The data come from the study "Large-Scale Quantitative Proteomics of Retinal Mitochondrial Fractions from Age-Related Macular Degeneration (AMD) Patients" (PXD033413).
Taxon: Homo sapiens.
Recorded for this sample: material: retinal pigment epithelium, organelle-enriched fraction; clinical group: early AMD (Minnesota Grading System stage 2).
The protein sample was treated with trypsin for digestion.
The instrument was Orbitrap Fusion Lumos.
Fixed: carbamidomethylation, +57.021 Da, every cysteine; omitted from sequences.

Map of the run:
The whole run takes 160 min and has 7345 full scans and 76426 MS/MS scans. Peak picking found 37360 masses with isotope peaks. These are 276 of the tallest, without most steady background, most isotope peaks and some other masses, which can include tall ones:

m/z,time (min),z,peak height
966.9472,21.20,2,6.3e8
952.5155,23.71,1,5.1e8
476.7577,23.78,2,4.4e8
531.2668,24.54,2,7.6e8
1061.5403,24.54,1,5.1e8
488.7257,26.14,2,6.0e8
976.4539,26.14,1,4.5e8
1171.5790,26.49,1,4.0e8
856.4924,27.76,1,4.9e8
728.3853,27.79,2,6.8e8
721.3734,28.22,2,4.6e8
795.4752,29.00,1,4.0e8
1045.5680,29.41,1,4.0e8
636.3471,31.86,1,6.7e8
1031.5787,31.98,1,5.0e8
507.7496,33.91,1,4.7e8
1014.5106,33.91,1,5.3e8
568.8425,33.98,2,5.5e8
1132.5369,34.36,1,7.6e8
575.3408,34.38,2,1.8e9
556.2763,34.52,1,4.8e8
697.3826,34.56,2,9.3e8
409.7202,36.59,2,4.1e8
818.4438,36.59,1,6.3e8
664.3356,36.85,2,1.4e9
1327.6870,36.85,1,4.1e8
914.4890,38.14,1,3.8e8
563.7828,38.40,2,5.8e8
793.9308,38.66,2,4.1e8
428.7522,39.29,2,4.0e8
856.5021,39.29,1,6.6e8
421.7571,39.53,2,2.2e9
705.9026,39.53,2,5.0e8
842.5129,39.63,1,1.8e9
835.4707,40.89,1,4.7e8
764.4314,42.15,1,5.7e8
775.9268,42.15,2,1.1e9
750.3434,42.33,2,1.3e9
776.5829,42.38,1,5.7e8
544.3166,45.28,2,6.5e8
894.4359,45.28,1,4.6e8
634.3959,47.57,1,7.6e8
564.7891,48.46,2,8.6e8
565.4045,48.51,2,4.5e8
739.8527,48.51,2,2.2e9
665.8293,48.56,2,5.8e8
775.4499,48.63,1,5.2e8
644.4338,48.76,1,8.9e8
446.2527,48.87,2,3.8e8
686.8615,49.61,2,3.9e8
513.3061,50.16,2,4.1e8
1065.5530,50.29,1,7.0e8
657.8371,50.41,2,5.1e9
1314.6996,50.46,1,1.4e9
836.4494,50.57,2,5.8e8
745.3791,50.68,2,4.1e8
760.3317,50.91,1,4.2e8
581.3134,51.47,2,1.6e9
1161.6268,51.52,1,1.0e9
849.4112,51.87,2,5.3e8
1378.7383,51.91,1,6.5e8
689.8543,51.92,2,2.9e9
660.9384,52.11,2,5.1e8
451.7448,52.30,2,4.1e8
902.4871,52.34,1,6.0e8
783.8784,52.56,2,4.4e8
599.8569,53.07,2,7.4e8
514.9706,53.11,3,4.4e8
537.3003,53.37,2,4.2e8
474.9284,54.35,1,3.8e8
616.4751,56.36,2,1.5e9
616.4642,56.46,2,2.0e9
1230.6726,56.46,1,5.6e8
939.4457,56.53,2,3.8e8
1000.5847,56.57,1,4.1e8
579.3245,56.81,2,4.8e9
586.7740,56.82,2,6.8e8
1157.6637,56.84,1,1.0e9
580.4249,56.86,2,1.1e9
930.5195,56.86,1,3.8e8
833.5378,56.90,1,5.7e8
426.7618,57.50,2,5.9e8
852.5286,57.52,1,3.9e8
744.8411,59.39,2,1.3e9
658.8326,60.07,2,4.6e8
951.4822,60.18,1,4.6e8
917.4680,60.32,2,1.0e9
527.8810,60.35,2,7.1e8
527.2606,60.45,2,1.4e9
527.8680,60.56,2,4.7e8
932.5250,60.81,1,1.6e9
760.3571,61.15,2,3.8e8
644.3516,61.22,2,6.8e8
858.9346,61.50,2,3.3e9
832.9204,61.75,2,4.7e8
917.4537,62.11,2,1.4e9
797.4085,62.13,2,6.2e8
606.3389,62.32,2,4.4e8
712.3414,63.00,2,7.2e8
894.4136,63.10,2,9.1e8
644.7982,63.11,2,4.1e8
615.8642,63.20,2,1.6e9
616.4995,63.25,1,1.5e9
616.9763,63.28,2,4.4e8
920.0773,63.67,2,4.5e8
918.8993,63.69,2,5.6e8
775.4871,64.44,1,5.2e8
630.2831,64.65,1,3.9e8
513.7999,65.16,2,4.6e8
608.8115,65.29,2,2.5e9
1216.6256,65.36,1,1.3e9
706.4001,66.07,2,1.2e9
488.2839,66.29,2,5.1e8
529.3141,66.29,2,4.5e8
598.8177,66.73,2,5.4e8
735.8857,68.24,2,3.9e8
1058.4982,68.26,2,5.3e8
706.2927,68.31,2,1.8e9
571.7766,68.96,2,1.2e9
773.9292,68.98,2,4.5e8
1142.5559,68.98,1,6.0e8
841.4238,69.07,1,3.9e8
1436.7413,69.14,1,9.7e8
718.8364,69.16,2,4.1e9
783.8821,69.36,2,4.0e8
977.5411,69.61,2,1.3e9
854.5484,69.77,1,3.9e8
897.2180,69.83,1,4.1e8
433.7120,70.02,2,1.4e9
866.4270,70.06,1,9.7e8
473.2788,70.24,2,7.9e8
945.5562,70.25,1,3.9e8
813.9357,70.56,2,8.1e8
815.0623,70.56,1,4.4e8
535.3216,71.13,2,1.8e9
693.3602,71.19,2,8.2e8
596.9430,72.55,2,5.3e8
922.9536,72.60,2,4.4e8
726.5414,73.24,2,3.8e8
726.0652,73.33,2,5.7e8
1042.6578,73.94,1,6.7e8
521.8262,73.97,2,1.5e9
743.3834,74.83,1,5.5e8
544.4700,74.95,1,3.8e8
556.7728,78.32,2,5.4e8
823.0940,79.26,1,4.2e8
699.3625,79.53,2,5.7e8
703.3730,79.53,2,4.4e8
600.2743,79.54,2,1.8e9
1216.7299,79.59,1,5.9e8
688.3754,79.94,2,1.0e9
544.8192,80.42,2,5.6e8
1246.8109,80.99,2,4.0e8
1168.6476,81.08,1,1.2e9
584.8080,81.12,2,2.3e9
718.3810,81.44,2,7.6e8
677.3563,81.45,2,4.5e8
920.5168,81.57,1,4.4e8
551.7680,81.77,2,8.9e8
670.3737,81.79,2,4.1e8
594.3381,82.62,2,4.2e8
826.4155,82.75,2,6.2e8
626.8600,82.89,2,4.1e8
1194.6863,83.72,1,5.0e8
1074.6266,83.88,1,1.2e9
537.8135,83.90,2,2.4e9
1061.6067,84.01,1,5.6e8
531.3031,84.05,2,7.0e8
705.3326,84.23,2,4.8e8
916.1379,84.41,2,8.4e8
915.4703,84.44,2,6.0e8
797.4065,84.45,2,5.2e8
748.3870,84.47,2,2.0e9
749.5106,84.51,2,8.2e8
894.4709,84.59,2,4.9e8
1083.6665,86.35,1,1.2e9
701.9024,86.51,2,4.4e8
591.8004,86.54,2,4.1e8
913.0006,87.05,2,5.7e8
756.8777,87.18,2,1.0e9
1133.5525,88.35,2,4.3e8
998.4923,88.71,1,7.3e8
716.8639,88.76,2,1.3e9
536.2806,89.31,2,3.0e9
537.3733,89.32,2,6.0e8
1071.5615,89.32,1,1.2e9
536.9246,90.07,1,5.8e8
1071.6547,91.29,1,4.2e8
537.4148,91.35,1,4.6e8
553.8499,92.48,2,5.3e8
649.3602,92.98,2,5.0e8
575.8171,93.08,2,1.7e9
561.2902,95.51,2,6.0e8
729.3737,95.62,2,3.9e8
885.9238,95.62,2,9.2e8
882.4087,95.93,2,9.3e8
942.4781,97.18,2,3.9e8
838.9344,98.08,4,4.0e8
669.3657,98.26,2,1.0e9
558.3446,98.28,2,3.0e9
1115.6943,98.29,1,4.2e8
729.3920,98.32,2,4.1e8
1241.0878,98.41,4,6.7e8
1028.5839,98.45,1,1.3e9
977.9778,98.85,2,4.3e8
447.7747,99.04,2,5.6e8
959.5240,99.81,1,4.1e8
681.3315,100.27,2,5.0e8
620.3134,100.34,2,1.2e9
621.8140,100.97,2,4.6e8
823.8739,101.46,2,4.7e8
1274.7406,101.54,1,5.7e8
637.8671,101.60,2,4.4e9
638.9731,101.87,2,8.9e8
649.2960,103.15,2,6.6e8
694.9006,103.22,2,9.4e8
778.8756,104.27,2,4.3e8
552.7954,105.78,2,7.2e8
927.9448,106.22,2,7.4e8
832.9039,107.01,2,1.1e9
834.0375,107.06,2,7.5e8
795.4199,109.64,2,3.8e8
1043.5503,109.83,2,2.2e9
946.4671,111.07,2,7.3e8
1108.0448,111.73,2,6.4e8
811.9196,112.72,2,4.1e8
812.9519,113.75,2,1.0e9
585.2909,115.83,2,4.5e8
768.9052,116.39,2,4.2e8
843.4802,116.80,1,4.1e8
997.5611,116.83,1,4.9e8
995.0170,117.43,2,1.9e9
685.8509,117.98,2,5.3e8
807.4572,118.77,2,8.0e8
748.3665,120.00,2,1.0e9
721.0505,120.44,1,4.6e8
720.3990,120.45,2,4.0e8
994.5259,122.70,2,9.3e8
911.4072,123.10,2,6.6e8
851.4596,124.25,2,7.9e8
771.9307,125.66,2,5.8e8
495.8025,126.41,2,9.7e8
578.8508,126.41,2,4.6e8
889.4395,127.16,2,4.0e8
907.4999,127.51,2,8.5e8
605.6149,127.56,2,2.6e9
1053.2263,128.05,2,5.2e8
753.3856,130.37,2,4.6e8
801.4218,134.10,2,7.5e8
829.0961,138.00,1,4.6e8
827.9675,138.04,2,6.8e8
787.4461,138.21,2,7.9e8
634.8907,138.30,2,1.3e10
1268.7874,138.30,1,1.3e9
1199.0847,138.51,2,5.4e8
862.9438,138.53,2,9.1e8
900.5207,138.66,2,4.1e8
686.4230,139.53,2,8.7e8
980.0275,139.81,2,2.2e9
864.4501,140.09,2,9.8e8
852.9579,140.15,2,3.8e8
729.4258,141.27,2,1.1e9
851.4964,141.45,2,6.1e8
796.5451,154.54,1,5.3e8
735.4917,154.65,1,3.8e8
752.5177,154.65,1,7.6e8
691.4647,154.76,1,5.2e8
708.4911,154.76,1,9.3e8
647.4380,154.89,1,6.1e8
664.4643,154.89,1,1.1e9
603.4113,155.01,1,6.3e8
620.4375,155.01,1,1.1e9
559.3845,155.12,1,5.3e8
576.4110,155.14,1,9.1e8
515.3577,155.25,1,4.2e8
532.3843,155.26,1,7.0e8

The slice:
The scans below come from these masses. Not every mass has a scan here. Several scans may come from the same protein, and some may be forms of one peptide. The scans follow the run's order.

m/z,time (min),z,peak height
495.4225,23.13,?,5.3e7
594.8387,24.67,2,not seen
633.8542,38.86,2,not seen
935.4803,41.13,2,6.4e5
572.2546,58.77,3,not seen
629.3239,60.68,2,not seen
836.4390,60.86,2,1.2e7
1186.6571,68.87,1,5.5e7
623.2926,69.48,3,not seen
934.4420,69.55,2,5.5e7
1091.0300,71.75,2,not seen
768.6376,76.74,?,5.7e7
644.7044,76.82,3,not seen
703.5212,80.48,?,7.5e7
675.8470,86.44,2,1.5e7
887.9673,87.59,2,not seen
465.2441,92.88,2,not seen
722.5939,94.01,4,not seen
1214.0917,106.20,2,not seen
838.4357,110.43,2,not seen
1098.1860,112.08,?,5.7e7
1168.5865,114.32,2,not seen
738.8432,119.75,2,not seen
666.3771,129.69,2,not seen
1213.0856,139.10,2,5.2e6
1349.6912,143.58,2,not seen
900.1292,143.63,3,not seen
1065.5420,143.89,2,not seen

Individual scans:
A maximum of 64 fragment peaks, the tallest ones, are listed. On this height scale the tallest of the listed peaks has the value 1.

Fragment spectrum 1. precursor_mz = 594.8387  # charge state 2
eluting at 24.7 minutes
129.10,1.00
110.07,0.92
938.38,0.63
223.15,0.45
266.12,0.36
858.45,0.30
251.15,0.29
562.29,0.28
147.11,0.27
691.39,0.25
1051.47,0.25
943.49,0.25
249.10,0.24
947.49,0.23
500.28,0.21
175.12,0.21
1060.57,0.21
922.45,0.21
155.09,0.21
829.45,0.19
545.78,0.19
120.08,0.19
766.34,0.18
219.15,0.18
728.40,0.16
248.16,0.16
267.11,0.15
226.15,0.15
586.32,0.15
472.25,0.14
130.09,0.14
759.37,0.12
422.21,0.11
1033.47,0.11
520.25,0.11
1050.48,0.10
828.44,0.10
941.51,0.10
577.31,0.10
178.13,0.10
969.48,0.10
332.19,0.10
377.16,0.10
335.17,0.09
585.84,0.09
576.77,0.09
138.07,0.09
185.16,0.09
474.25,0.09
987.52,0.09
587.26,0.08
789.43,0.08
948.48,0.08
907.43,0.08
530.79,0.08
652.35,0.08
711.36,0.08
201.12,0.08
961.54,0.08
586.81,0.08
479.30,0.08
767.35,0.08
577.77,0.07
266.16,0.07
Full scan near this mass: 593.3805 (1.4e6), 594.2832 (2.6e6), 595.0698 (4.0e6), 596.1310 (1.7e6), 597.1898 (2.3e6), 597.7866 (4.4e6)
Ions assigned:
* 129.10 = y1-H2O
* 110.07 = imm(H)
* 147.11 = y1
* 947.49 = y8
* 1060.57 = y9
* 248.16 = y2
* 586.32 = p-NH3(2+)
* 130.09 = y1-NH3
* 828.44 = b7
* 941.51 = b8
* 585.84 = p-H2O(2+)
* 474.25 = y8(2+)
* 789.43 = y6
* 530.79 = y9(2+)
Top candidate: KLGTHYQITK (0.99)

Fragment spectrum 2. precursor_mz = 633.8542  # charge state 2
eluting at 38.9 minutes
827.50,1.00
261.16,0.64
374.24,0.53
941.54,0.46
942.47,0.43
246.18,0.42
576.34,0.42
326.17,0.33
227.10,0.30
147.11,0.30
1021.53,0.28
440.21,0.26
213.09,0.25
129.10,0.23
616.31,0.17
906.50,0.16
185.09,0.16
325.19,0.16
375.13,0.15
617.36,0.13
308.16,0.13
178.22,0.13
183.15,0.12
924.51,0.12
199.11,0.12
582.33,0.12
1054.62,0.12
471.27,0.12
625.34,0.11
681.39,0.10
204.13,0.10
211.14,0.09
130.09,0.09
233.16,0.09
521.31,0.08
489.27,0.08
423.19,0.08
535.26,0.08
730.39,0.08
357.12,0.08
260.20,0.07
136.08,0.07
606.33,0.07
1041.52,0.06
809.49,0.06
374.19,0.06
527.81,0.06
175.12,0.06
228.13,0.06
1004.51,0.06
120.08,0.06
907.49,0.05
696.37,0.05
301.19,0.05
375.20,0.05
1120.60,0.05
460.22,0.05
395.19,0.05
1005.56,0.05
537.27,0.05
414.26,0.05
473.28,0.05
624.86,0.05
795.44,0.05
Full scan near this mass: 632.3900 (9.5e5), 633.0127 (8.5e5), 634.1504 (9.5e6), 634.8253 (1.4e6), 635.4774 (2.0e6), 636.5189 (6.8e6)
Ions assigned:
* 827.50 = y7
* 941.54 = y8
* 246.18 = y2
* 576.34 = y10(2+)
* 326.17 = b3
* 147.11 = y1
* 1021.53 = b9
* 440.21 = b4
* 213.09 = b2
* 129.10 = y1-H2O
* 906.50 = b8
* 185.09 = a2
* 325.19 = internal-PLN
* 617.36 = y5
* 308.16 = b3-H2O
* 183.15 = internal-PL-CO
* 924.51 = y8-NH3
* 582.33 = internal-PIKQD
* 1054.62 = y9
* 471.27 = y8(2+)
* 625.34 = p-NH3(2+)
* 681.39 = internal-PIKQDV
* 211.14 = internal-PL
* 130.09 = y1-NH3
* 489.27 = y4
* 423.19 = b4-NH3
* 809.49 = y7-H2O
* 527.81 = y9(2+)
* 228.13 = internal-LN
* 1004.51 = b9-NH3
* 1120.60 = b10
* 537.27 = b5
* 414.26 = y7(2+)
Top candidate: DPLNPIKQDVK (0.99)

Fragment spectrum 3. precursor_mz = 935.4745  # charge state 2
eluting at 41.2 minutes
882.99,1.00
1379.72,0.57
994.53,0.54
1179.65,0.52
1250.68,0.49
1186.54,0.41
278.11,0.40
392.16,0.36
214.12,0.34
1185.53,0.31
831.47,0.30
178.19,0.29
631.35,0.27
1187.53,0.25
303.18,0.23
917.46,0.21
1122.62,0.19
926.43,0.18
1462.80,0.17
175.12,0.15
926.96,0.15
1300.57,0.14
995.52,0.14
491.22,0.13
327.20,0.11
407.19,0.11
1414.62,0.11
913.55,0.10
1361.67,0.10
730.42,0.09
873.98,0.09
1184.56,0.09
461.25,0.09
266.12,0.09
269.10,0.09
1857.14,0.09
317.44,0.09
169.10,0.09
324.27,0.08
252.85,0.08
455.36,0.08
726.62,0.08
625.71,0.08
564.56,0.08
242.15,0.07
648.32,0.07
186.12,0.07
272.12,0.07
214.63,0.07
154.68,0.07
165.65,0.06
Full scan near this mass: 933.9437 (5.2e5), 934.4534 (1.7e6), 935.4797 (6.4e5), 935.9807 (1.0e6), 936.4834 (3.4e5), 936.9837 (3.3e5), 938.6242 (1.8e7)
Ions assigned:
* 1379.72 = y13
* 994.53 = y9
* 1179.65 = y11
* 1250.68 = y12
* 278.11 = b2
* 392.16 = b3
* 214.12 = internal-NV
* 831.47 = y8
* 631.35 = y6
* 1122.62 = y10
* 175.12 = y1
* 926.96 = p-NH3(2+)
* 491.22 = b4
* 327.20 = internal-VGLG
* 730.42 = y7
* 461.25 = y4
* 186.12 = internal-GK
Top candidate: YNNVEAGKYTVGLGQTR (0.99)

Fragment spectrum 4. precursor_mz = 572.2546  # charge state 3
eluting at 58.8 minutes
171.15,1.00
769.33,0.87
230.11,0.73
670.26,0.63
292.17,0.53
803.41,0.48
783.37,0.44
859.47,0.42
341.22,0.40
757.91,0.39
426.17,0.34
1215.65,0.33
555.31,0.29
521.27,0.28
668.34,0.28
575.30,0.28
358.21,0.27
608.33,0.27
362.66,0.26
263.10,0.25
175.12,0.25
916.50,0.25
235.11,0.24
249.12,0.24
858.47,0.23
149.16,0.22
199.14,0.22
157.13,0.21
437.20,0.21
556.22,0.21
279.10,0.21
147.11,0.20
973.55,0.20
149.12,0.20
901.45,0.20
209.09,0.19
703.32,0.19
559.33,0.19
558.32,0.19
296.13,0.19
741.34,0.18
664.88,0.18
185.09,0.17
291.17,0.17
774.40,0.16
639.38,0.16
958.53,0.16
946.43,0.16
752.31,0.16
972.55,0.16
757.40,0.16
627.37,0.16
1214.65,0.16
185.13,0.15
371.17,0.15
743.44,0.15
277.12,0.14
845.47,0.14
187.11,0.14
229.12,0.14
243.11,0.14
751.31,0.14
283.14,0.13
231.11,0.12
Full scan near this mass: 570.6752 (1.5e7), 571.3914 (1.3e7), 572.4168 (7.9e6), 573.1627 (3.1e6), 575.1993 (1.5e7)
Ions assigned:
* 769.33 = b7
* 230.11 = y2
* 670.26 = b6
* 783.37 = y6
* 426.17 = internal-YDF
* 521.27 = y4
* 668.34 = y5
* 358.21 = y3
* 556.22 = b5
* 296.13 = b3
* 741.34 = a7
* 946.43 = y7
Top candidate: GTHMENVYDFYKPN (0.99)

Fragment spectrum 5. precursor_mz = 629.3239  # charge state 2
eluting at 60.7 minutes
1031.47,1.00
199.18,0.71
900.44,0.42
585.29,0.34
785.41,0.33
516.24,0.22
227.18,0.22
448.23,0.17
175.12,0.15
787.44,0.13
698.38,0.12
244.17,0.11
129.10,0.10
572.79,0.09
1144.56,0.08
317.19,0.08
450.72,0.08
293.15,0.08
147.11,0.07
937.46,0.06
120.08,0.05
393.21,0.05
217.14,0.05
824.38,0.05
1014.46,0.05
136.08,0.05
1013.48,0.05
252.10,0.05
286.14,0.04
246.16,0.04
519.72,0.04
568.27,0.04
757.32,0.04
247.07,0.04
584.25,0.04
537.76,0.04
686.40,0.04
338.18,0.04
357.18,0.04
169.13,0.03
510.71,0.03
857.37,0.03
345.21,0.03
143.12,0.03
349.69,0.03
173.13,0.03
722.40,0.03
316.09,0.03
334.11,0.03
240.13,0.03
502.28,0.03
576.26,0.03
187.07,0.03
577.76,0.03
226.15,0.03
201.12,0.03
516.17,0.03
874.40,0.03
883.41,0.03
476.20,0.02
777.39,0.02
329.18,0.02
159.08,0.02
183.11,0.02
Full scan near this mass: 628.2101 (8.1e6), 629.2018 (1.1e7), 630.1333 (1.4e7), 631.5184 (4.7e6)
Ions assigned:
* 1031.47 = y9
* 199.18 = a2
* 900.44 = y8
* 585.29 = y5
* 785.41 = y7
* 516.24 = y9(2+)
* 227.18 = b2
* 448.23 = y4
* 175.12 = y1
* 698.38 = y6
* 572.79 = y10(2+)
* 1144.56 = y10
* 317.19 = y3
* 450.72 = y8(2+)
* 293.15 = y5(2+)
* 393.21 = y7(2+)
* 1014.46 = y9-NH3
* 1013.48 = y9-H2O
* 246.16 = y2
* 568.27 = y5-NH3
* 247.07 = internal-MD
* 338.18 = internal-SLH
* 349.69 = y6(2+)
* 173.13 = internal-SL-CO
* 316.09 = internal-MDS-H2O
* 334.11 = internal-MDS
* 201.12 = internal-SL
* 883.41 = y8-NH3
* 183.11 = internal-SL-H2O
Top candidate: LIMDSLHMAAR (0.99)

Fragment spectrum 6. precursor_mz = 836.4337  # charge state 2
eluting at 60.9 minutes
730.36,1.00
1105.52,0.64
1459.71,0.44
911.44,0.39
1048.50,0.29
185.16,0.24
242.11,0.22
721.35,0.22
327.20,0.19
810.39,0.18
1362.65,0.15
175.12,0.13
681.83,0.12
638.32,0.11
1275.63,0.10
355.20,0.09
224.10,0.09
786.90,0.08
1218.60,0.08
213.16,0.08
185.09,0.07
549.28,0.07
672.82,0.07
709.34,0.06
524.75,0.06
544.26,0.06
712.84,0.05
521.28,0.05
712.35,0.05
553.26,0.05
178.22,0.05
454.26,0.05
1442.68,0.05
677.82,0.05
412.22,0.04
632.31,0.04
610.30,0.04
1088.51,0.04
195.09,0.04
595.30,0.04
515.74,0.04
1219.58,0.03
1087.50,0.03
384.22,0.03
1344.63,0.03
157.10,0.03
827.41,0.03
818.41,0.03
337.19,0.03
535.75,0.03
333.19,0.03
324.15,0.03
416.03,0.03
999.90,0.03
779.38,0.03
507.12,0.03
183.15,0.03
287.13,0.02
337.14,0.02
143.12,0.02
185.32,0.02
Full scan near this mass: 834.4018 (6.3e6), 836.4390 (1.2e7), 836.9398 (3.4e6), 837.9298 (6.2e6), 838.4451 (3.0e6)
Ions assigned:
* 730.36 = y13(2+)
* 1105.52 = y9
* 1459.71 = y13
* 911.44 = y7
* 1048.50 = y8
* 185.16 = a2
* 242.11 = internal-PSG
* 721.35 = y13-H2O(2+)
* 810.39 = y6
* 1362.65 = y12
* 175.12 = y1
* 681.83 = y12(2+)
* 638.32 = y11(2+)
* 1275.63 = y11
* 355.20 = internal-LPSG
* 224.10 = internal-PSG-H2O
* 786.90 = y14(2+)
* 1218.60 = y10
* 213.16 = b2
* 185.09 = internal-PS
* 549.28 = internal-PSGIGH
* 672.82 = y12-H2O(2+)
* 709.34 = y5
* 524.75 = y8(2+)
* 544.26 = y9-H2O(2+)
* 553.26 = y9(2+)
* 454.26 = b5
* 1442.68 = y13-NH3
* 412.22 = internal-PSGIG
* 610.30 = b12-H2O(2+)
* 195.09 = internal-GH
* 595.30 = y4
* 515.74 = y8-H2O(2+)
* 1219.58 = b12-H2O
* 157.10 = internal-PS-CO
Top candidate: VLPSGIGHTTNCFLR (0.99)

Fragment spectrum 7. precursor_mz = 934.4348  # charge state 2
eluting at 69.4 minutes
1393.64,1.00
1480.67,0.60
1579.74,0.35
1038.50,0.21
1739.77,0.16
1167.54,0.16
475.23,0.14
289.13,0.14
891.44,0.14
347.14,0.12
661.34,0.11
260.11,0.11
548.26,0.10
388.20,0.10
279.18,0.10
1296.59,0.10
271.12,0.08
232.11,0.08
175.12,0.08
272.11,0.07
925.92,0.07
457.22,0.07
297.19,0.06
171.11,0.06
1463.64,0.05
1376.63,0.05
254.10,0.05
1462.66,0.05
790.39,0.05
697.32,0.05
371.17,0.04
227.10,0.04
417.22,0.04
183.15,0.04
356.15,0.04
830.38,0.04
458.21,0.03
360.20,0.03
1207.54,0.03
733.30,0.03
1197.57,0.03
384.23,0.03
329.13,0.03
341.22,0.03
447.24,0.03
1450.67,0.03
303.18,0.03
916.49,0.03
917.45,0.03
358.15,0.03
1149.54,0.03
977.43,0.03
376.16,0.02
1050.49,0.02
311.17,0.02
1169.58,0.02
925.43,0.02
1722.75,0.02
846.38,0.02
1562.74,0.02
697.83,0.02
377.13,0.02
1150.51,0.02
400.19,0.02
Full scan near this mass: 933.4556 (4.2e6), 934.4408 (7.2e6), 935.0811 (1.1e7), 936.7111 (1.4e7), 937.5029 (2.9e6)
Ions assigned:
* 1393.64 = y11
* 1480.67 = y12
* 1579.74 = y13
* 1038.50 = y8
* 1739.77 = y14
* 1167.54 = y9
* 475.23 = b4
* 289.13 = b2
* 891.44 = y7
* 347.14 = internal-CVS
* 661.34 = y5
* 260.11 = internal-CV
* 548.26 = y4
* 388.20 = b3
* 1296.59 = y10
* 271.12 = b2-H2O
* 232.11 = internal-CV-CO
* 175.12 = y1
* 272.11 = b2-NH3
* 925.92 = p-NH3(2+)
* 457.22 = b4-H2O
* 1463.64 = y12-NH3
* 1376.63 = y11-NH3
* 1462.66 = y12-H2O
* 790.39 = y6
* 697.32 = y11(2+)
* 371.17 = b3-NH3
* 227.10 = internal-PE
* 417.22 = y3
* 356.15 = internal-PEE
* 830.38 = b7
* 458.21 = b4-NH3
* 360.20 = a3
* 733.30 = internal-PEEFTE
* 329.13 = internal-CVS-H2O
* 447.24 = a4
* 303.18 = y2
* 1149.54 = y9-H2O
* 977.43 = b8
* 925.43 = p-H2O(2+)
* 1722.75 = y14-NH3
* 1150.51 = y9-NH3
* 400.19 = y3-NH3
Top candidate: KCVSPEEFTEIMNQR (0.99)

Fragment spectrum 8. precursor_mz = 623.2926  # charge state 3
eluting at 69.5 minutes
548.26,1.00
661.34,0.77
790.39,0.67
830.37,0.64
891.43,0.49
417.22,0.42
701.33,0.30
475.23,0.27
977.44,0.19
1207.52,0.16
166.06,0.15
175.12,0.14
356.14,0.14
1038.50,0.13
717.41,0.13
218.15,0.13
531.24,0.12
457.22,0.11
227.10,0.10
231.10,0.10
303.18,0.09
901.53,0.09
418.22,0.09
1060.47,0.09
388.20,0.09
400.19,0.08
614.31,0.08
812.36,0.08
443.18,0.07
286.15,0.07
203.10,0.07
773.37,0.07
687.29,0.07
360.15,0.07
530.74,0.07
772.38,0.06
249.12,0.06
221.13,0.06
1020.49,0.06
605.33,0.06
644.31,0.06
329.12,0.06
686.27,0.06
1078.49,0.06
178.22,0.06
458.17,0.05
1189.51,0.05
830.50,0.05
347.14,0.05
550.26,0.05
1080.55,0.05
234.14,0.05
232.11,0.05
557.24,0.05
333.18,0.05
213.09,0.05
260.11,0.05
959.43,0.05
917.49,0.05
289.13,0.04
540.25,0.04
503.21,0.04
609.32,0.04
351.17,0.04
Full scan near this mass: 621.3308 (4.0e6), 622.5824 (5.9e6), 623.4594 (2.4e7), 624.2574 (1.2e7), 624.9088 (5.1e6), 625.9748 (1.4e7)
The same neutral mass as scan 7, at another charge and at about the same time. Shared peaks include scan 7's y1, y2, y3, y4, y5, y6, y7 and y8.
Ions assigned:
* 548.26 = y4
* 661.34 = y5
* 790.39 = y6
* 830.37 = b7
* 891.43 = y7
* 417.22 = y3
* 701.33 = b6
* 475.23 = b4
* 977.44 = b8
* 1207.52 = b10
* 175.12 = y1
* 356.14 = internal-PEE
* 1038.50 = y8
* 531.24 = y4-NH3
* 457.22 = b4-H2O
* 227.10 = internal-PE
* 231.10 = internal-TE
* 303.18 = y2
* 1060.47 = b9-H2O
* 388.20 = b3
* 400.19 = y3-NH3
* 812.36 = b7-H2O
* 443.18 = internal-SPEE
* 286.15 = y2-NH3
* 203.10 = internal-TE-CO
* 530.74 = b9-H2O(2+)
* 772.38 = y6-H2O
* 249.12 = internal-FT
* 221.13 = internal-FT-CO
* 1020.49 = y8-H2O
* 644.31 = y5-NH3
* 329.12 = internal-CVS-H2O
* 1078.49 = b9
* 1189.51 = b10-H2O
* 347.14 = internal-CVS
* 232.11 = internal-CV-CO
* 213.09 = internal-TE-H2O
* 260.11 = internal-CV
* 959.43 = b8-H2O
* 289.13 = b2
* 503.21 = internal-PEEF
* 351.17 = b6(2+)
Top candidate: KCVSPEEFTEIMNQR (0.99)

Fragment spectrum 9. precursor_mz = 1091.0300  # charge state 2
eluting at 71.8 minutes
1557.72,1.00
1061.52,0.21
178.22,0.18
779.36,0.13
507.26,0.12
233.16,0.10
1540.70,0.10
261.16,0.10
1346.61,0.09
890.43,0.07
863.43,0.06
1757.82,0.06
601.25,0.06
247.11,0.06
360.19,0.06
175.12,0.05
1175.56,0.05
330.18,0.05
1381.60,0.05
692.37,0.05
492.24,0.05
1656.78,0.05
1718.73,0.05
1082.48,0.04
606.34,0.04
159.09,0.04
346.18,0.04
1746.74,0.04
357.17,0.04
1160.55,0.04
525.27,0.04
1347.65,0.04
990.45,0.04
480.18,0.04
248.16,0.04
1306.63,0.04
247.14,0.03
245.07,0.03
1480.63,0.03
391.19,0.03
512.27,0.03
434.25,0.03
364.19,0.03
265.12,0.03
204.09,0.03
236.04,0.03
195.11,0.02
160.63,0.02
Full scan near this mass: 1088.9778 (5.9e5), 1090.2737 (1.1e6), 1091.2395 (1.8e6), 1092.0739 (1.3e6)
Ions assigned:
* 1557.72 = y15
* 1061.52 = y10
* 779.36 = y15(2+)
* 507.26 = b4-H2O
* 233.16 = a2
* 1540.70 = y15-NH3
* 261.16 = b2
* 1346.61 = y13
* 863.43 = y8
* 1757.82 = y17
* 247.11 = internal-YT-H2O
* 175.12 = y1
* 1175.56 = y11
* 692.37 = y6
* 492.24 = y4
* 1656.78 = y16
* 606.34 = b5-H2O
* 525.27 = b4
* 391.19 = y3
* 265.12 = internal-YT
Top candidate: FLYTVPNGNNPTGNSLTSER (0.99)

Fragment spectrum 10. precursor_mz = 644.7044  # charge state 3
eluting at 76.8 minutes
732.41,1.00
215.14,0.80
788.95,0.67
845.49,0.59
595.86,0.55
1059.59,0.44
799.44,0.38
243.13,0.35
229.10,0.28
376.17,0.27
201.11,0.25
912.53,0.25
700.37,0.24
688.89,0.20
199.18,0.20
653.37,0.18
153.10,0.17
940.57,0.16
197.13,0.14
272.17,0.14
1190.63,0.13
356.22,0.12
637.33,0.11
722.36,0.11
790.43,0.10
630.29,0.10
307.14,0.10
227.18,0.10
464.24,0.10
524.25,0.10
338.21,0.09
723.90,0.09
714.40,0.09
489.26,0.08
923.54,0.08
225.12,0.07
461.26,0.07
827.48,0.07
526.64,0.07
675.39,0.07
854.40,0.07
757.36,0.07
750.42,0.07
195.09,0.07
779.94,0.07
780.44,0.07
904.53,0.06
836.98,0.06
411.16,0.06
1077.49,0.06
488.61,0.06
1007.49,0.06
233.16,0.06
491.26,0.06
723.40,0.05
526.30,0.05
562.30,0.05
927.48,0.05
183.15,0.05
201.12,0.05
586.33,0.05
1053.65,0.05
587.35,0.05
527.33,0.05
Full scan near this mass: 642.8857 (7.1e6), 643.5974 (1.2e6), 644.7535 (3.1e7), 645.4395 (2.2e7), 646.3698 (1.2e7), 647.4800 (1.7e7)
Ions assigned:
* 732.41 = y14(2+)
* 215.14 = a2
* 788.95 = y15(2+)
* 845.49 = y16(2+)
* 595.86 = y11(2+)
* 243.13 = b2
* 688.89 = y13(2+)
* 199.18 = internal-IL-CO
* 653.37 = y12(2+)
* 940.57 = y9
* 272.17 = y2
* 356.22 = b3
* 227.18 = internal-IL
* 338.21 = b3-H2O
* 723.90 = y14-NH3(2+)
* 714.40 = y7
* 923.54 = y9-NH3
* 225.12 = b2-H2O
* 827.48 = y8
* 526.64 = y15(3+) 13C
* 779.94 = y15-H2O(2+)
* 780.44 = y15-NH3(2+)
* 836.98 = y16-NH3(2+)
* 411.16 = internal-SADH
* 723.40 = y14-H2O(2+)
* 526.30 = y15(3+)
* 201.12 = internal-LS
* 1053.65 = y10
* 587.35 = y11-NH3(2+)
* 527.33 = y10(2+)
Top candidate: EILLSADHIIIATGGRPR (0.99)
Further peaks fit a co-eluting peptide: PMFIVNTNVPR, charge 2, m/z 644.35; its peaks: b2 229.10, b3 376.17, y5 586.33, y6 700.37, y7 799.44, y8 912.53, y9 1059.59, y10 1190.63

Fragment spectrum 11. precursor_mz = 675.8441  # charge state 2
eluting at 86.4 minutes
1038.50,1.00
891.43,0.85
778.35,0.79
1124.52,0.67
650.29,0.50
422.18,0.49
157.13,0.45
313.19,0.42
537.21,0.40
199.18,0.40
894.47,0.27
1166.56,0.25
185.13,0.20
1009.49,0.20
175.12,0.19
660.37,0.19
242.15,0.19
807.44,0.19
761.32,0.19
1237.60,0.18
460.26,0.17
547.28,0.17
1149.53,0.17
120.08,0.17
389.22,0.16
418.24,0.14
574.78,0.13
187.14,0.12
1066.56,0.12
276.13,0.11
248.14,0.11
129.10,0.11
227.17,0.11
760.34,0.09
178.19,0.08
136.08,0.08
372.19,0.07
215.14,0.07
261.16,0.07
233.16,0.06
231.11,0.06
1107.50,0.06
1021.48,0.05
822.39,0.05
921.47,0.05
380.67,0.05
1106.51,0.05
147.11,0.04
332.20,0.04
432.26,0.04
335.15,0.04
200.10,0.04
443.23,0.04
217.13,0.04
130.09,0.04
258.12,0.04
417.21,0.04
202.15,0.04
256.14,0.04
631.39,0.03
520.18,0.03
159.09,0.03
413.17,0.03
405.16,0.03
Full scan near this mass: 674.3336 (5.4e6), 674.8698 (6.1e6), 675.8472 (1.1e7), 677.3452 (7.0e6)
Ions assigned:
* 1038.50 = y8
* 891.43 = y7
* 778.35 = y6
* 650.29 = y5
* 422.18 = y3
* 157.13 = a2
* 313.19 = b3
* 537.21 = y4
* 1166.56 = y9
* 185.13 = b2
* 175.12 = y1
* 242.15 = internal-LQ
* 761.32 = y6-NH3
* 460.26 = b4
* 1149.53 = y9-NH3
* 120.08 = imm(F)
* 389.22 = internal-LQF
* 574.78 = y9-H2O(2+)
* 276.13 = internal-QF
* 248.14 = internal-QF-CO
* 760.34 = y6-H2O
* 261.16 = internal-FL
* 233.16 = internal-FL-CO
* 1021.48 = y8-NH3
* 380.67 = y6-H2O(2+)
* 432.26 = a4
* 335.15 = y2
* 443.23 = b4-NH3
* 520.18 = y4-NH3
* 405.16 = y3-NH3
Top candidate: ALQFLQIDSCR (0.99)

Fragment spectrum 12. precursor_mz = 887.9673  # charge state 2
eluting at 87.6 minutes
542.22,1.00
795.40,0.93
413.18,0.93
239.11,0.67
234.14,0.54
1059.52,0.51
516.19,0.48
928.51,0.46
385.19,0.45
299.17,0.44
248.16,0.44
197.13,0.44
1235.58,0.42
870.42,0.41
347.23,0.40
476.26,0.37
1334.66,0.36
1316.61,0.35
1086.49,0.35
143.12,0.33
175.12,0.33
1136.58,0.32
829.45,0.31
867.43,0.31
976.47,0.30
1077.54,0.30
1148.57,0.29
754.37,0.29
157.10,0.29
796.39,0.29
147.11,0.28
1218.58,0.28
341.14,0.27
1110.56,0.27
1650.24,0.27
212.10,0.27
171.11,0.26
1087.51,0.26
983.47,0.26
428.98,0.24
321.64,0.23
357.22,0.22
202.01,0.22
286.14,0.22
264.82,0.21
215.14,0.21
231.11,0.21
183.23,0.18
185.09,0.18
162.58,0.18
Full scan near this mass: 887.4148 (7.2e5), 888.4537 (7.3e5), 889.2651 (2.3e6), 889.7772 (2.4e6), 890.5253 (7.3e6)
Ions assigned:
* 795.40 = y7
* 239.11 = b2
* 1136.58 = y10
* 754.37 = b7
* 147.11 = y1
Top candidate: THSSLLDLIPENPNPK (0.70)

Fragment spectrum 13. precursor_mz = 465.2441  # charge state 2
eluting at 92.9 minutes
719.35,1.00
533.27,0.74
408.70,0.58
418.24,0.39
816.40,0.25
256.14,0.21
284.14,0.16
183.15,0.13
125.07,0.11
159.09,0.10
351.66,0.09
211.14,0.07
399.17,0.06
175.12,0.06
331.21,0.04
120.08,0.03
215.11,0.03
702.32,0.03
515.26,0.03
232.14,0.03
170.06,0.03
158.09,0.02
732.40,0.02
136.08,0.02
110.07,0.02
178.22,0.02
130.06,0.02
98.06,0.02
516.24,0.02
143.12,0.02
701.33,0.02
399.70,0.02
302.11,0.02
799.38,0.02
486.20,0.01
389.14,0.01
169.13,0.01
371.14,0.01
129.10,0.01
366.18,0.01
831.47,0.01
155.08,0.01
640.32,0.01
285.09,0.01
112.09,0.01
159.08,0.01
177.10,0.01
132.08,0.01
Ions assigned:
* 719.35 = y6
* 533.27 = y5
* 408.70 = y7(2+)
* 418.24 = y4
* 816.40 = y7
* 256.14 = internal-PW-CO
* 284.14 = internal-PW
* 183.15 = a2
* 159.09 = imm(W)
* 351.66 = y6-NH3(2+)
* 211.14 = b2
* 399.17 = internal-PWD
* 175.12 = y1
* 331.21 = y3
* 215.11 = y2-NH3
* 702.32 = y6-NH3
* 515.26 = y5-H2O
* 232.14 = y2
* 158.09 = y1-NH3
* 516.24 = y5-NH3
* 701.33 = y6-H2O
* 399.70 = y7-H2O(2+)
* 302.11 = internal-WD
* 799.38 = y7-NH3
* 486.20 = internal-PWDS
* 389.14 = internal-WDS
* 371.14 = internal-WDS-H2O
* 112.09 = imm(R-NH3)
Top candidate: LPWDSVGR (0.99)

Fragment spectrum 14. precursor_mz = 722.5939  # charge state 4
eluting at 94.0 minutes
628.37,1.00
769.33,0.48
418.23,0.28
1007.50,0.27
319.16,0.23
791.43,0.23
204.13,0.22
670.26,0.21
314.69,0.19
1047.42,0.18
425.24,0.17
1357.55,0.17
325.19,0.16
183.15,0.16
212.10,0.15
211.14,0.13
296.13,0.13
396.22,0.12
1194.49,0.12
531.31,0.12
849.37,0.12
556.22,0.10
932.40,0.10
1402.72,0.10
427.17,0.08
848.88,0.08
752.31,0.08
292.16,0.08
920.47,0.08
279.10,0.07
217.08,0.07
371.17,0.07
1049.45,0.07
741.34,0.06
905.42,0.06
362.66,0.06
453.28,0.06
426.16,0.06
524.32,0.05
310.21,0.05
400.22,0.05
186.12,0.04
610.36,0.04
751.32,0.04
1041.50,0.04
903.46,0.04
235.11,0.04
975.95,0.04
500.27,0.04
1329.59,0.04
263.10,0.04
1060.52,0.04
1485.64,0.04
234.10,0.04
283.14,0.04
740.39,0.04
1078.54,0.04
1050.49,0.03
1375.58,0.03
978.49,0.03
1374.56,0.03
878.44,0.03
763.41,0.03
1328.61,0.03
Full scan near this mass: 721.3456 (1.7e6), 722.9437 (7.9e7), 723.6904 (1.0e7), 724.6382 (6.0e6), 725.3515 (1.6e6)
Relative to scan 4, the neutral mass is about 1172.60 Da heavier. The peaks in common include that scan's b3, b5, b6 and b7. Moved by the same mass: that scan's y2 to 1402.72 (y13 here).
Ions assigned:
* 628.37 = y6
* 769.33 = b7
* 418.23 = y4
* 1007.50 = y9
* 319.16 = y3
* 791.43 = y7
* 204.13 = y2
* 670.26 = b6
* 314.69 = y6(2+)
* 1047.42 = b9
* 425.24 = internal-PIVD
* 1357.55 = b11
* 325.19 = internal-PNL
* 183.15 = internal-PI-CO
* 212.10 = internal-PN
* 211.14 = internal-PI
* 296.13 = b3
* 396.22 = y7(2+)
* 1194.49 = b10
* 531.31 = y5
* 849.37 = b14(2+) 13C
* 556.22 = b5
* 932.40 = b8
* 1402.72 = y13
* 427.17 = b4
* 848.88 = b14(2+)
* 752.31 = b7-NH3
* 292.16 = internal-YK
* 920.47 = y8
* 279.10 = internal-YD
* 217.08 = internal-SE
* 741.34 = a7
* 905.42 = b15(2+)
* 453.28 = internal-KPNL
* 426.16 = internal-YDF
* 310.21 = internal-PIV
* 400.22 = y4-H2O
* 186.12 = y2-H2O
* 610.36 = y6-H2O
* 751.32 = b7-H2O
* 235.11 = internal-DF-CO
* 263.10 = internal-DF
* 1060.52 = y10-H2O
* 1485.64 = b12
* 1078.54 = y10
* 978.49 = y17(2+)
Top candidate: GTHMENVYDFYKPNLASEYPIVDGK (0.99)

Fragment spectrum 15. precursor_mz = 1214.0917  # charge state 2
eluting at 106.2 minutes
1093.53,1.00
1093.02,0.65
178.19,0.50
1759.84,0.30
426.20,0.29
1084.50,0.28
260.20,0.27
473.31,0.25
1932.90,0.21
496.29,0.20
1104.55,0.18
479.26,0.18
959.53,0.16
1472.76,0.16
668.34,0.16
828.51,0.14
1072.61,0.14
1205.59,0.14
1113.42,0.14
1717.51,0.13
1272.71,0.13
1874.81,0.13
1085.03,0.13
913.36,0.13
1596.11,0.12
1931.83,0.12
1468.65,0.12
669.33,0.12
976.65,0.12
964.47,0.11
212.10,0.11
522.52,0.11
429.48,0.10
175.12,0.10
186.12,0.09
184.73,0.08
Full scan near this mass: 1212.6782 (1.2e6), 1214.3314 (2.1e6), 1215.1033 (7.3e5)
Ions assigned:
* 1093.53 = y21(2+) 13C
* 1093.02 = y21(2+)
* 1759.84 = y16
* 426.20 = internal-PGVGN[+0.9840]
* 1084.50 = b21(2+)
* 260.20 = y2
* 473.31 = y4
* 496.29 = b5
* 479.26 = b5-NH3
* 959.53 = y8
* 1472.76 = y13
* 668.34 = b7
* 1072.61 = y9
* 1205.59 = p-NH3(2+)
* 1272.71 = y11
* 1468.65 = b15
* 212.10 = internal-NP
Top candidate: KNPGVGN[+0.9840]GDDEAAELMQQVNVLK (0.90)

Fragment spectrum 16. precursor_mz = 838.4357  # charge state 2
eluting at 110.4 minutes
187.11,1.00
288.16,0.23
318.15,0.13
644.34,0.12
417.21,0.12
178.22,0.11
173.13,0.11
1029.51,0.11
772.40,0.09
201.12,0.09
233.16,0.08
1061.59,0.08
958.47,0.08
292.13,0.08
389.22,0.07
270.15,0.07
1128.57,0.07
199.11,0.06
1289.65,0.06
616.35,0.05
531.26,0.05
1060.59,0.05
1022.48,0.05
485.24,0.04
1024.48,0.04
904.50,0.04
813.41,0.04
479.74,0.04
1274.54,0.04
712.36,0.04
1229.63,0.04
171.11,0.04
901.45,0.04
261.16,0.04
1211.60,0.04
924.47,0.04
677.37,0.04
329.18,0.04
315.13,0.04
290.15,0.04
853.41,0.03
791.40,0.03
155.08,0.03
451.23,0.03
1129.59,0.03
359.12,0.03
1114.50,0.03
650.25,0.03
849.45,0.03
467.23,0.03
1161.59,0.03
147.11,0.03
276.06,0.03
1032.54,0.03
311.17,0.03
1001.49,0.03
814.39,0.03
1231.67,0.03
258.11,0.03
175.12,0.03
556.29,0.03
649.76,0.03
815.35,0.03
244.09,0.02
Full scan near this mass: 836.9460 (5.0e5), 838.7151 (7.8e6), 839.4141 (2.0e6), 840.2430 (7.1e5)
Ions assigned:
* 187.11 = y2
* 288.16 = y3
* 318.15 = internal-PGY
* 417.21 = internal-PGYV
* 233.16 = a2
* 270.15 = y3-H2O
* 1289.65 = b13
* 531.26 = internal-PGYVGG
* 904.50 = b9
* 261.16 = b2
* 924.47 = y10-H2O
* 677.37 = b6
* 329.18 = internal-GAVT
* 791.40 = b8
* 1161.59 = b11
* 1032.54 = b10
* 258.11 = internal-EGA
Top candidate: FLPGYVGGIQEGAVTPA (0.99)

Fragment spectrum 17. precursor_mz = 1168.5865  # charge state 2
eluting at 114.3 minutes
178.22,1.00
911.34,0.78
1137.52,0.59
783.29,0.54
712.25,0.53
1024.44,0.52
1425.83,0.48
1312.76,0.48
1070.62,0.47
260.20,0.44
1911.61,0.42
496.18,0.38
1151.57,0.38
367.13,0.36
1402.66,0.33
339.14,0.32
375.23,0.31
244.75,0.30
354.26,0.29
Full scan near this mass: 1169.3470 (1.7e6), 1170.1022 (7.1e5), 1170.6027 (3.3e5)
Ions assigned:
* 911.34 = b9
* 1137.52 = b11
* 783.29 = b8
* 712.25 = b7
* 1024.44 = b10
* 1425.83 = y12
* 1312.76 = y11
* 1070.62 = y9
* 260.20 = y2
* 496.18 = b5
* 367.13 = b4
* 375.23 = y3
Top candidate: N[+0.9840]GGHETDAQILELNQQLVDLK (0.98)

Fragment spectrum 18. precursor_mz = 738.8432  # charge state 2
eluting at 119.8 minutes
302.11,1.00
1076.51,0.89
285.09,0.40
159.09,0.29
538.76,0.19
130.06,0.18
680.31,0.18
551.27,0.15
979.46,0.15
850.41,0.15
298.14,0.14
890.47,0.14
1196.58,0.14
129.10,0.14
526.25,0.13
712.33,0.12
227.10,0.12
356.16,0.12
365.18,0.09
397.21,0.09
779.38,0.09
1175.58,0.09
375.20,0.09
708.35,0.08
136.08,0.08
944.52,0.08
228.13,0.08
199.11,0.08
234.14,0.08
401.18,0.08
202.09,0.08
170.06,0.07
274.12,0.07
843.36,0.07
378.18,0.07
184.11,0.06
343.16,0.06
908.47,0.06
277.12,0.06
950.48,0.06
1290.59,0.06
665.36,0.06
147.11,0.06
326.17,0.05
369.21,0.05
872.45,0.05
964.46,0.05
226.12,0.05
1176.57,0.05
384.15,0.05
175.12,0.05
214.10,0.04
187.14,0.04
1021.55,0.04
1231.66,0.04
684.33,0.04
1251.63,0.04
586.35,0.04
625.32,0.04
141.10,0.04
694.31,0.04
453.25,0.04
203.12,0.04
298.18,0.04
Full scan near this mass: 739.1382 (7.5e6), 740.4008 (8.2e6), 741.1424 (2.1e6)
Ions assigned:
* 302.11 = b2
* 1076.51 = y9
* 159.09 = imm(W)
* 538.76 = y9(2+)
* 680.31 = y5
* 551.27 = y4
* 979.46 = y8
* 850.41 = y7
* 298.14 = internal-PEA
* 129.10 = y1-H2O
* 526.25 = internal-PEAVE
* 712.33 = internal-PEAVEW
* 227.10 = internal-PE
* 365.18 = y3
* 397.21 = internal-VPEA
* 779.38 = y6
* 1175.58 = y10
* 199.11 = internal-PE-CO
* 234.14 = y2
* 401.18 = b3
* 274.12 = a2
* 1290.59 = y11
* 147.11 = y1
* 326.17 = internal-VPE
Top candidate: WDVPEAVEWMSK (0.99)

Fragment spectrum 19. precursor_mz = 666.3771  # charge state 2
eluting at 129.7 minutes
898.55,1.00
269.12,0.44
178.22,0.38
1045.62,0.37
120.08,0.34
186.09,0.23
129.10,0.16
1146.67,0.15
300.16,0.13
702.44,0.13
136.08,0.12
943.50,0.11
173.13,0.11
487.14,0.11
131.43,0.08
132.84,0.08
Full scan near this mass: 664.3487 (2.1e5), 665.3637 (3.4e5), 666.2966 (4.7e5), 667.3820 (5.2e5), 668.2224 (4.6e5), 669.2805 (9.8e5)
Ions assigned:
* 898.55 = y8
* 269.12 = b3-H2O
* 1045.62 = y9
* 120.08 = imm(F)
* 186.09 = b2
* 1146.67 = y10
* 702.44 = y6
Top candidate: NATFPVAIVMLR (0.90)

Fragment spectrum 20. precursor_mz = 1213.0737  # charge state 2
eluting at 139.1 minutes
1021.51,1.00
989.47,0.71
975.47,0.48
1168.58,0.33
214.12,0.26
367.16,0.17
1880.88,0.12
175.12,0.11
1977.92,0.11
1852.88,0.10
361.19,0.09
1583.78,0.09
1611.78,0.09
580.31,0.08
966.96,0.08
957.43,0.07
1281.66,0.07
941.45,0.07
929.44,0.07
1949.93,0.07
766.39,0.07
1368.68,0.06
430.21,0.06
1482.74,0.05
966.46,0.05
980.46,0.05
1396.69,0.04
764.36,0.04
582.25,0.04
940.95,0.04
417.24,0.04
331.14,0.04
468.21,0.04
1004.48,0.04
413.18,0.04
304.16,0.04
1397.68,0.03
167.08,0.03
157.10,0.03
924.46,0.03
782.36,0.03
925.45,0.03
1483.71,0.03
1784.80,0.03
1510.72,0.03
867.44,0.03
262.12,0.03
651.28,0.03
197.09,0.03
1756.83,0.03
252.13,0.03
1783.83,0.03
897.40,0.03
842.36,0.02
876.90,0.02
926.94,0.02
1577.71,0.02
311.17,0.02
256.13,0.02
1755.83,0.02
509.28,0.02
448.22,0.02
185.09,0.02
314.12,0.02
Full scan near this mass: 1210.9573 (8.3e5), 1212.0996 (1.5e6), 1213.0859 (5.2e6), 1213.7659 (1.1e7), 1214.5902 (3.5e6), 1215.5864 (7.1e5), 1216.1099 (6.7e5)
Ions assigned:
* 1021.51 = y8
* 989.47 = y17(2+)
* 1168.58 = y9
* 214.12 = b2
* 367.16 = internal-PPGD
* 1880.88 = y16
* 175.12 = y1
* 1977.92 = y17
* 361.19 = b3
* 1611.78 = y13
* 580.31 = y4
* 1281.66 = y10
* 941.45 = y16(2+) 13C
* 766.39 = y5
* 430.21 = b4-H2O
* 980.46 = y17-H2O(2+)
* 1396.69 = y11
* 582.25 = internal-PPGDTN
* 940.95 = y16(2+)
* 417.24 = y3
* 468.21 = internal-PPGDT
* 1004.48 = y8-NH3
* 304.16 = y2
* 167.08 = internal-SP-H2O
* 157.10 = internal-SP-CO
* 924.46 = y7
* 1483.71 = b14-H2O
* 1510.72 = y12
* 867.44 = y6
* 262.12 = internal-NF
* 197.09 = b2-NH3
* 252.13 = internal-PPG
* 1783.83 = y15
* 897.40 = b9-H2O
* 256.13 = internal-PGT
* 448.22 = b4
* 185.09 = internal-SP
Top candidate: VNFSPPGDTNS[+27.9949]LFPGTWYLER (0.55) or VNFSPPGDT[+27.9949]NSLFPGTWYLER (0.20)

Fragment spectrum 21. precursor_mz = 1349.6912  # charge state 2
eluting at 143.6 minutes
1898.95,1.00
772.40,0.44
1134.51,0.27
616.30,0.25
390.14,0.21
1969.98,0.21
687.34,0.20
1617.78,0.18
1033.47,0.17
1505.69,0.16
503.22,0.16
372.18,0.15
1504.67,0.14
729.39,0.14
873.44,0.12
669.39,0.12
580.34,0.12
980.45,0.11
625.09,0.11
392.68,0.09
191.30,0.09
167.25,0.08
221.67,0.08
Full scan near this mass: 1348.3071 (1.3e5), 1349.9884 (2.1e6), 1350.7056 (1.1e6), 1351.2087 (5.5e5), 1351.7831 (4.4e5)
Ions assigned:
* 1898.95 = y18
* 772.40 = y8
* 1134.51 = y11
* 616.30 = b5
* 390.14 = b3
* 1969.98 = y19
* 1617.78 = y15
* 1033.47 = y10
* 503.22 = b4
* 372.18 = internal-EEL
* 729.39 = b6
* 873.44 = y9
Top candidate: MEELLLAPALLEQLTCTPGSGELGR (0.90)

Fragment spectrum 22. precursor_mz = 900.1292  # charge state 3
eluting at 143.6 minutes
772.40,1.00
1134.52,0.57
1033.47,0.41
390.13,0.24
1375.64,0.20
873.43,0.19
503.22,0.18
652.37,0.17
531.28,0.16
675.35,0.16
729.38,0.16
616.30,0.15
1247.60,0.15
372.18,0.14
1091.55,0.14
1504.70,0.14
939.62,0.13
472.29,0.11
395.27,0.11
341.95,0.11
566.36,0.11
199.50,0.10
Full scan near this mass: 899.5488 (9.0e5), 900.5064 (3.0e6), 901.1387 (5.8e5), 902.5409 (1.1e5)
The same neutral mass as scan 21, at another charge and at about the same time. Shared peaks include scan 21's b3, b4, b5, b6, y8, y9, y10 and y11.
Ions assigned:
* 772.40 = y8
* 1134.52 = y11
* 1033.47 = y10
* 390.13 = b3
* 1375.64 = y13
* 873.43 = y9
* 503.22 = b4
* 652.37 = internal-PALLEQ
* 531.28 = y5
* 675.35 = y7
* 729.38 = b6
* 616.30 = b5
* 1247.60 = y12
* 1504.70 = y14
* 395.27 = internal-LLAP
Top candidate: MEELLLAPALLEQLTCTPGSGELGR (0.99)

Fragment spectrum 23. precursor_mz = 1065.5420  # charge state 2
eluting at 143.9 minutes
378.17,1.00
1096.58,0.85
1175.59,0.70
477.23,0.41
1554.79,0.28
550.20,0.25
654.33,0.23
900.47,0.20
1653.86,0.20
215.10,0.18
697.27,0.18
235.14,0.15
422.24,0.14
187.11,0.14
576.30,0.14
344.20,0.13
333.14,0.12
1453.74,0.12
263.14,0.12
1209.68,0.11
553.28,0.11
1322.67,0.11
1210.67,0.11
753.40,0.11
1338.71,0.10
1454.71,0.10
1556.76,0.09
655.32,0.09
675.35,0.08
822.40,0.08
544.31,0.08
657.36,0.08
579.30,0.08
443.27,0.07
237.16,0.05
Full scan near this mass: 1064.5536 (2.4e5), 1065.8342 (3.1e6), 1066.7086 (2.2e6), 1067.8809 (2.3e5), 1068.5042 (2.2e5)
Ions assigned:
* 378.17 = b3
* 1096.58 = y9
* 477.23 = b4
* 1554.79 = y13
* 654.33 = y5
* 900.47 = y7
* 1653.86 = y14
* 215.10 = b2
* 235.14 = internal-VY-CO
* 422.24 = y3
* 187.11 = a2
* 576.30 = b5
* 344.20 = internal-PVF
* 1453.74 = y12
* 263.14 = internal-VY
* 1209.68 = y10
* 553.28 = y4
* 753.40 = y6
* 1338.71 = y11
* 675.35 = internal-PVFVTM
* 443.27 = internal-PVFV
Top candidate: DVYVVTDQ[+0.9840]IPVFVTMFQK (0.98)

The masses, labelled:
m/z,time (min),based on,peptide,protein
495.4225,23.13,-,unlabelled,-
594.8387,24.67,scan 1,KLGTHYQITK,POGLUT1
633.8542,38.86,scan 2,DPLNPIKQDVK,PPA1
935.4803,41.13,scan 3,YNNVEAGKYTVGLGQTR,HMGCS2
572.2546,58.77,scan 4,GTHMENVYDFYKPN,HMGCS2
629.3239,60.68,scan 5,LIMDSLHMAAR,MFN2
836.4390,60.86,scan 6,VLPSGIGHTTNCFLR,MFN2
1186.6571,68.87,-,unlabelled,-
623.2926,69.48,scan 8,KCVSPEEFTEIMNQR,HMGCS2
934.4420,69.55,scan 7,KCVSPEEFTEIMNQR,HMGCS2
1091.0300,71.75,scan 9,FLYTVPNGNNPTGNSLTSER,AADAT
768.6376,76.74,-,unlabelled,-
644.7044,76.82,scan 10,EILLSADHIIIATGGRPR,TXNRD2
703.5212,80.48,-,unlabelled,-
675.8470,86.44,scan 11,ALQFLQIDSCR,ENOSF1
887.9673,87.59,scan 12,THSSLLDLIPENPNPK (uncertain),"UBR3, if the peptide is right"
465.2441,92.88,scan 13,LPWDSVGR,HMGCS2
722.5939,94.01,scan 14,GTHMENVYDFYKPNLASEYPIVDGK,HMGCS2
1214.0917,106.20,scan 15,KNPGVGN[+0.9840]GDDEAAELMQQVNVLK,MAPRE1
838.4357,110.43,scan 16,FLPGYVGGIQEGAVTPA,DHCR7
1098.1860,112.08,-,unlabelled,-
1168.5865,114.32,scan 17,N[+0.9840]GGHETDAQILELNQQLVDLK,MAPRE3
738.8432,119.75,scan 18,WDVPEAVEWMSK,ENOSF1
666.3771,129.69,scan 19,NATFPVAIVMLR,DERA
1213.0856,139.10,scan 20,VNFSPPGDTNS[+27.9949]LFPGTWYLER (uncertain),"HMGCS2, if the peptide is right"
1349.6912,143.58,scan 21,MEELLLAPALLEQLTCTPGSGELGR,ABCA2
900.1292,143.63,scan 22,MEELLLAPALLEQLTCTPGSGELGR,ABCA2
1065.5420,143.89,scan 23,DVYVVTDQ[+0.9840]IPVFVTMFQK,GPNMB

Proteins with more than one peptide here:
- Scans 3, 4, 7, 8, 13 and 14: 5 peptides of Hydroxymethylglutaryl-CoA synthase, mitochondrial (HMGCS2, P54868). These scans cover residues 76-92, 119-126, 232-256 and 453-467 of its 508 residues. Scan 20 may belong here too.
- Scans 5 and 6: 2 peptides of Mitofusin-2 (MFN2, O95140). These scans cover residues 121-135 and 374-384 of its 757 residues.
- Scans 11 and 18: 2 peptides of Mitochondrial enolase superfamily member 1 (ENOSF1, Q7L5Y1). These scans cover residues 255-266 and 321-331 of its 443 residues.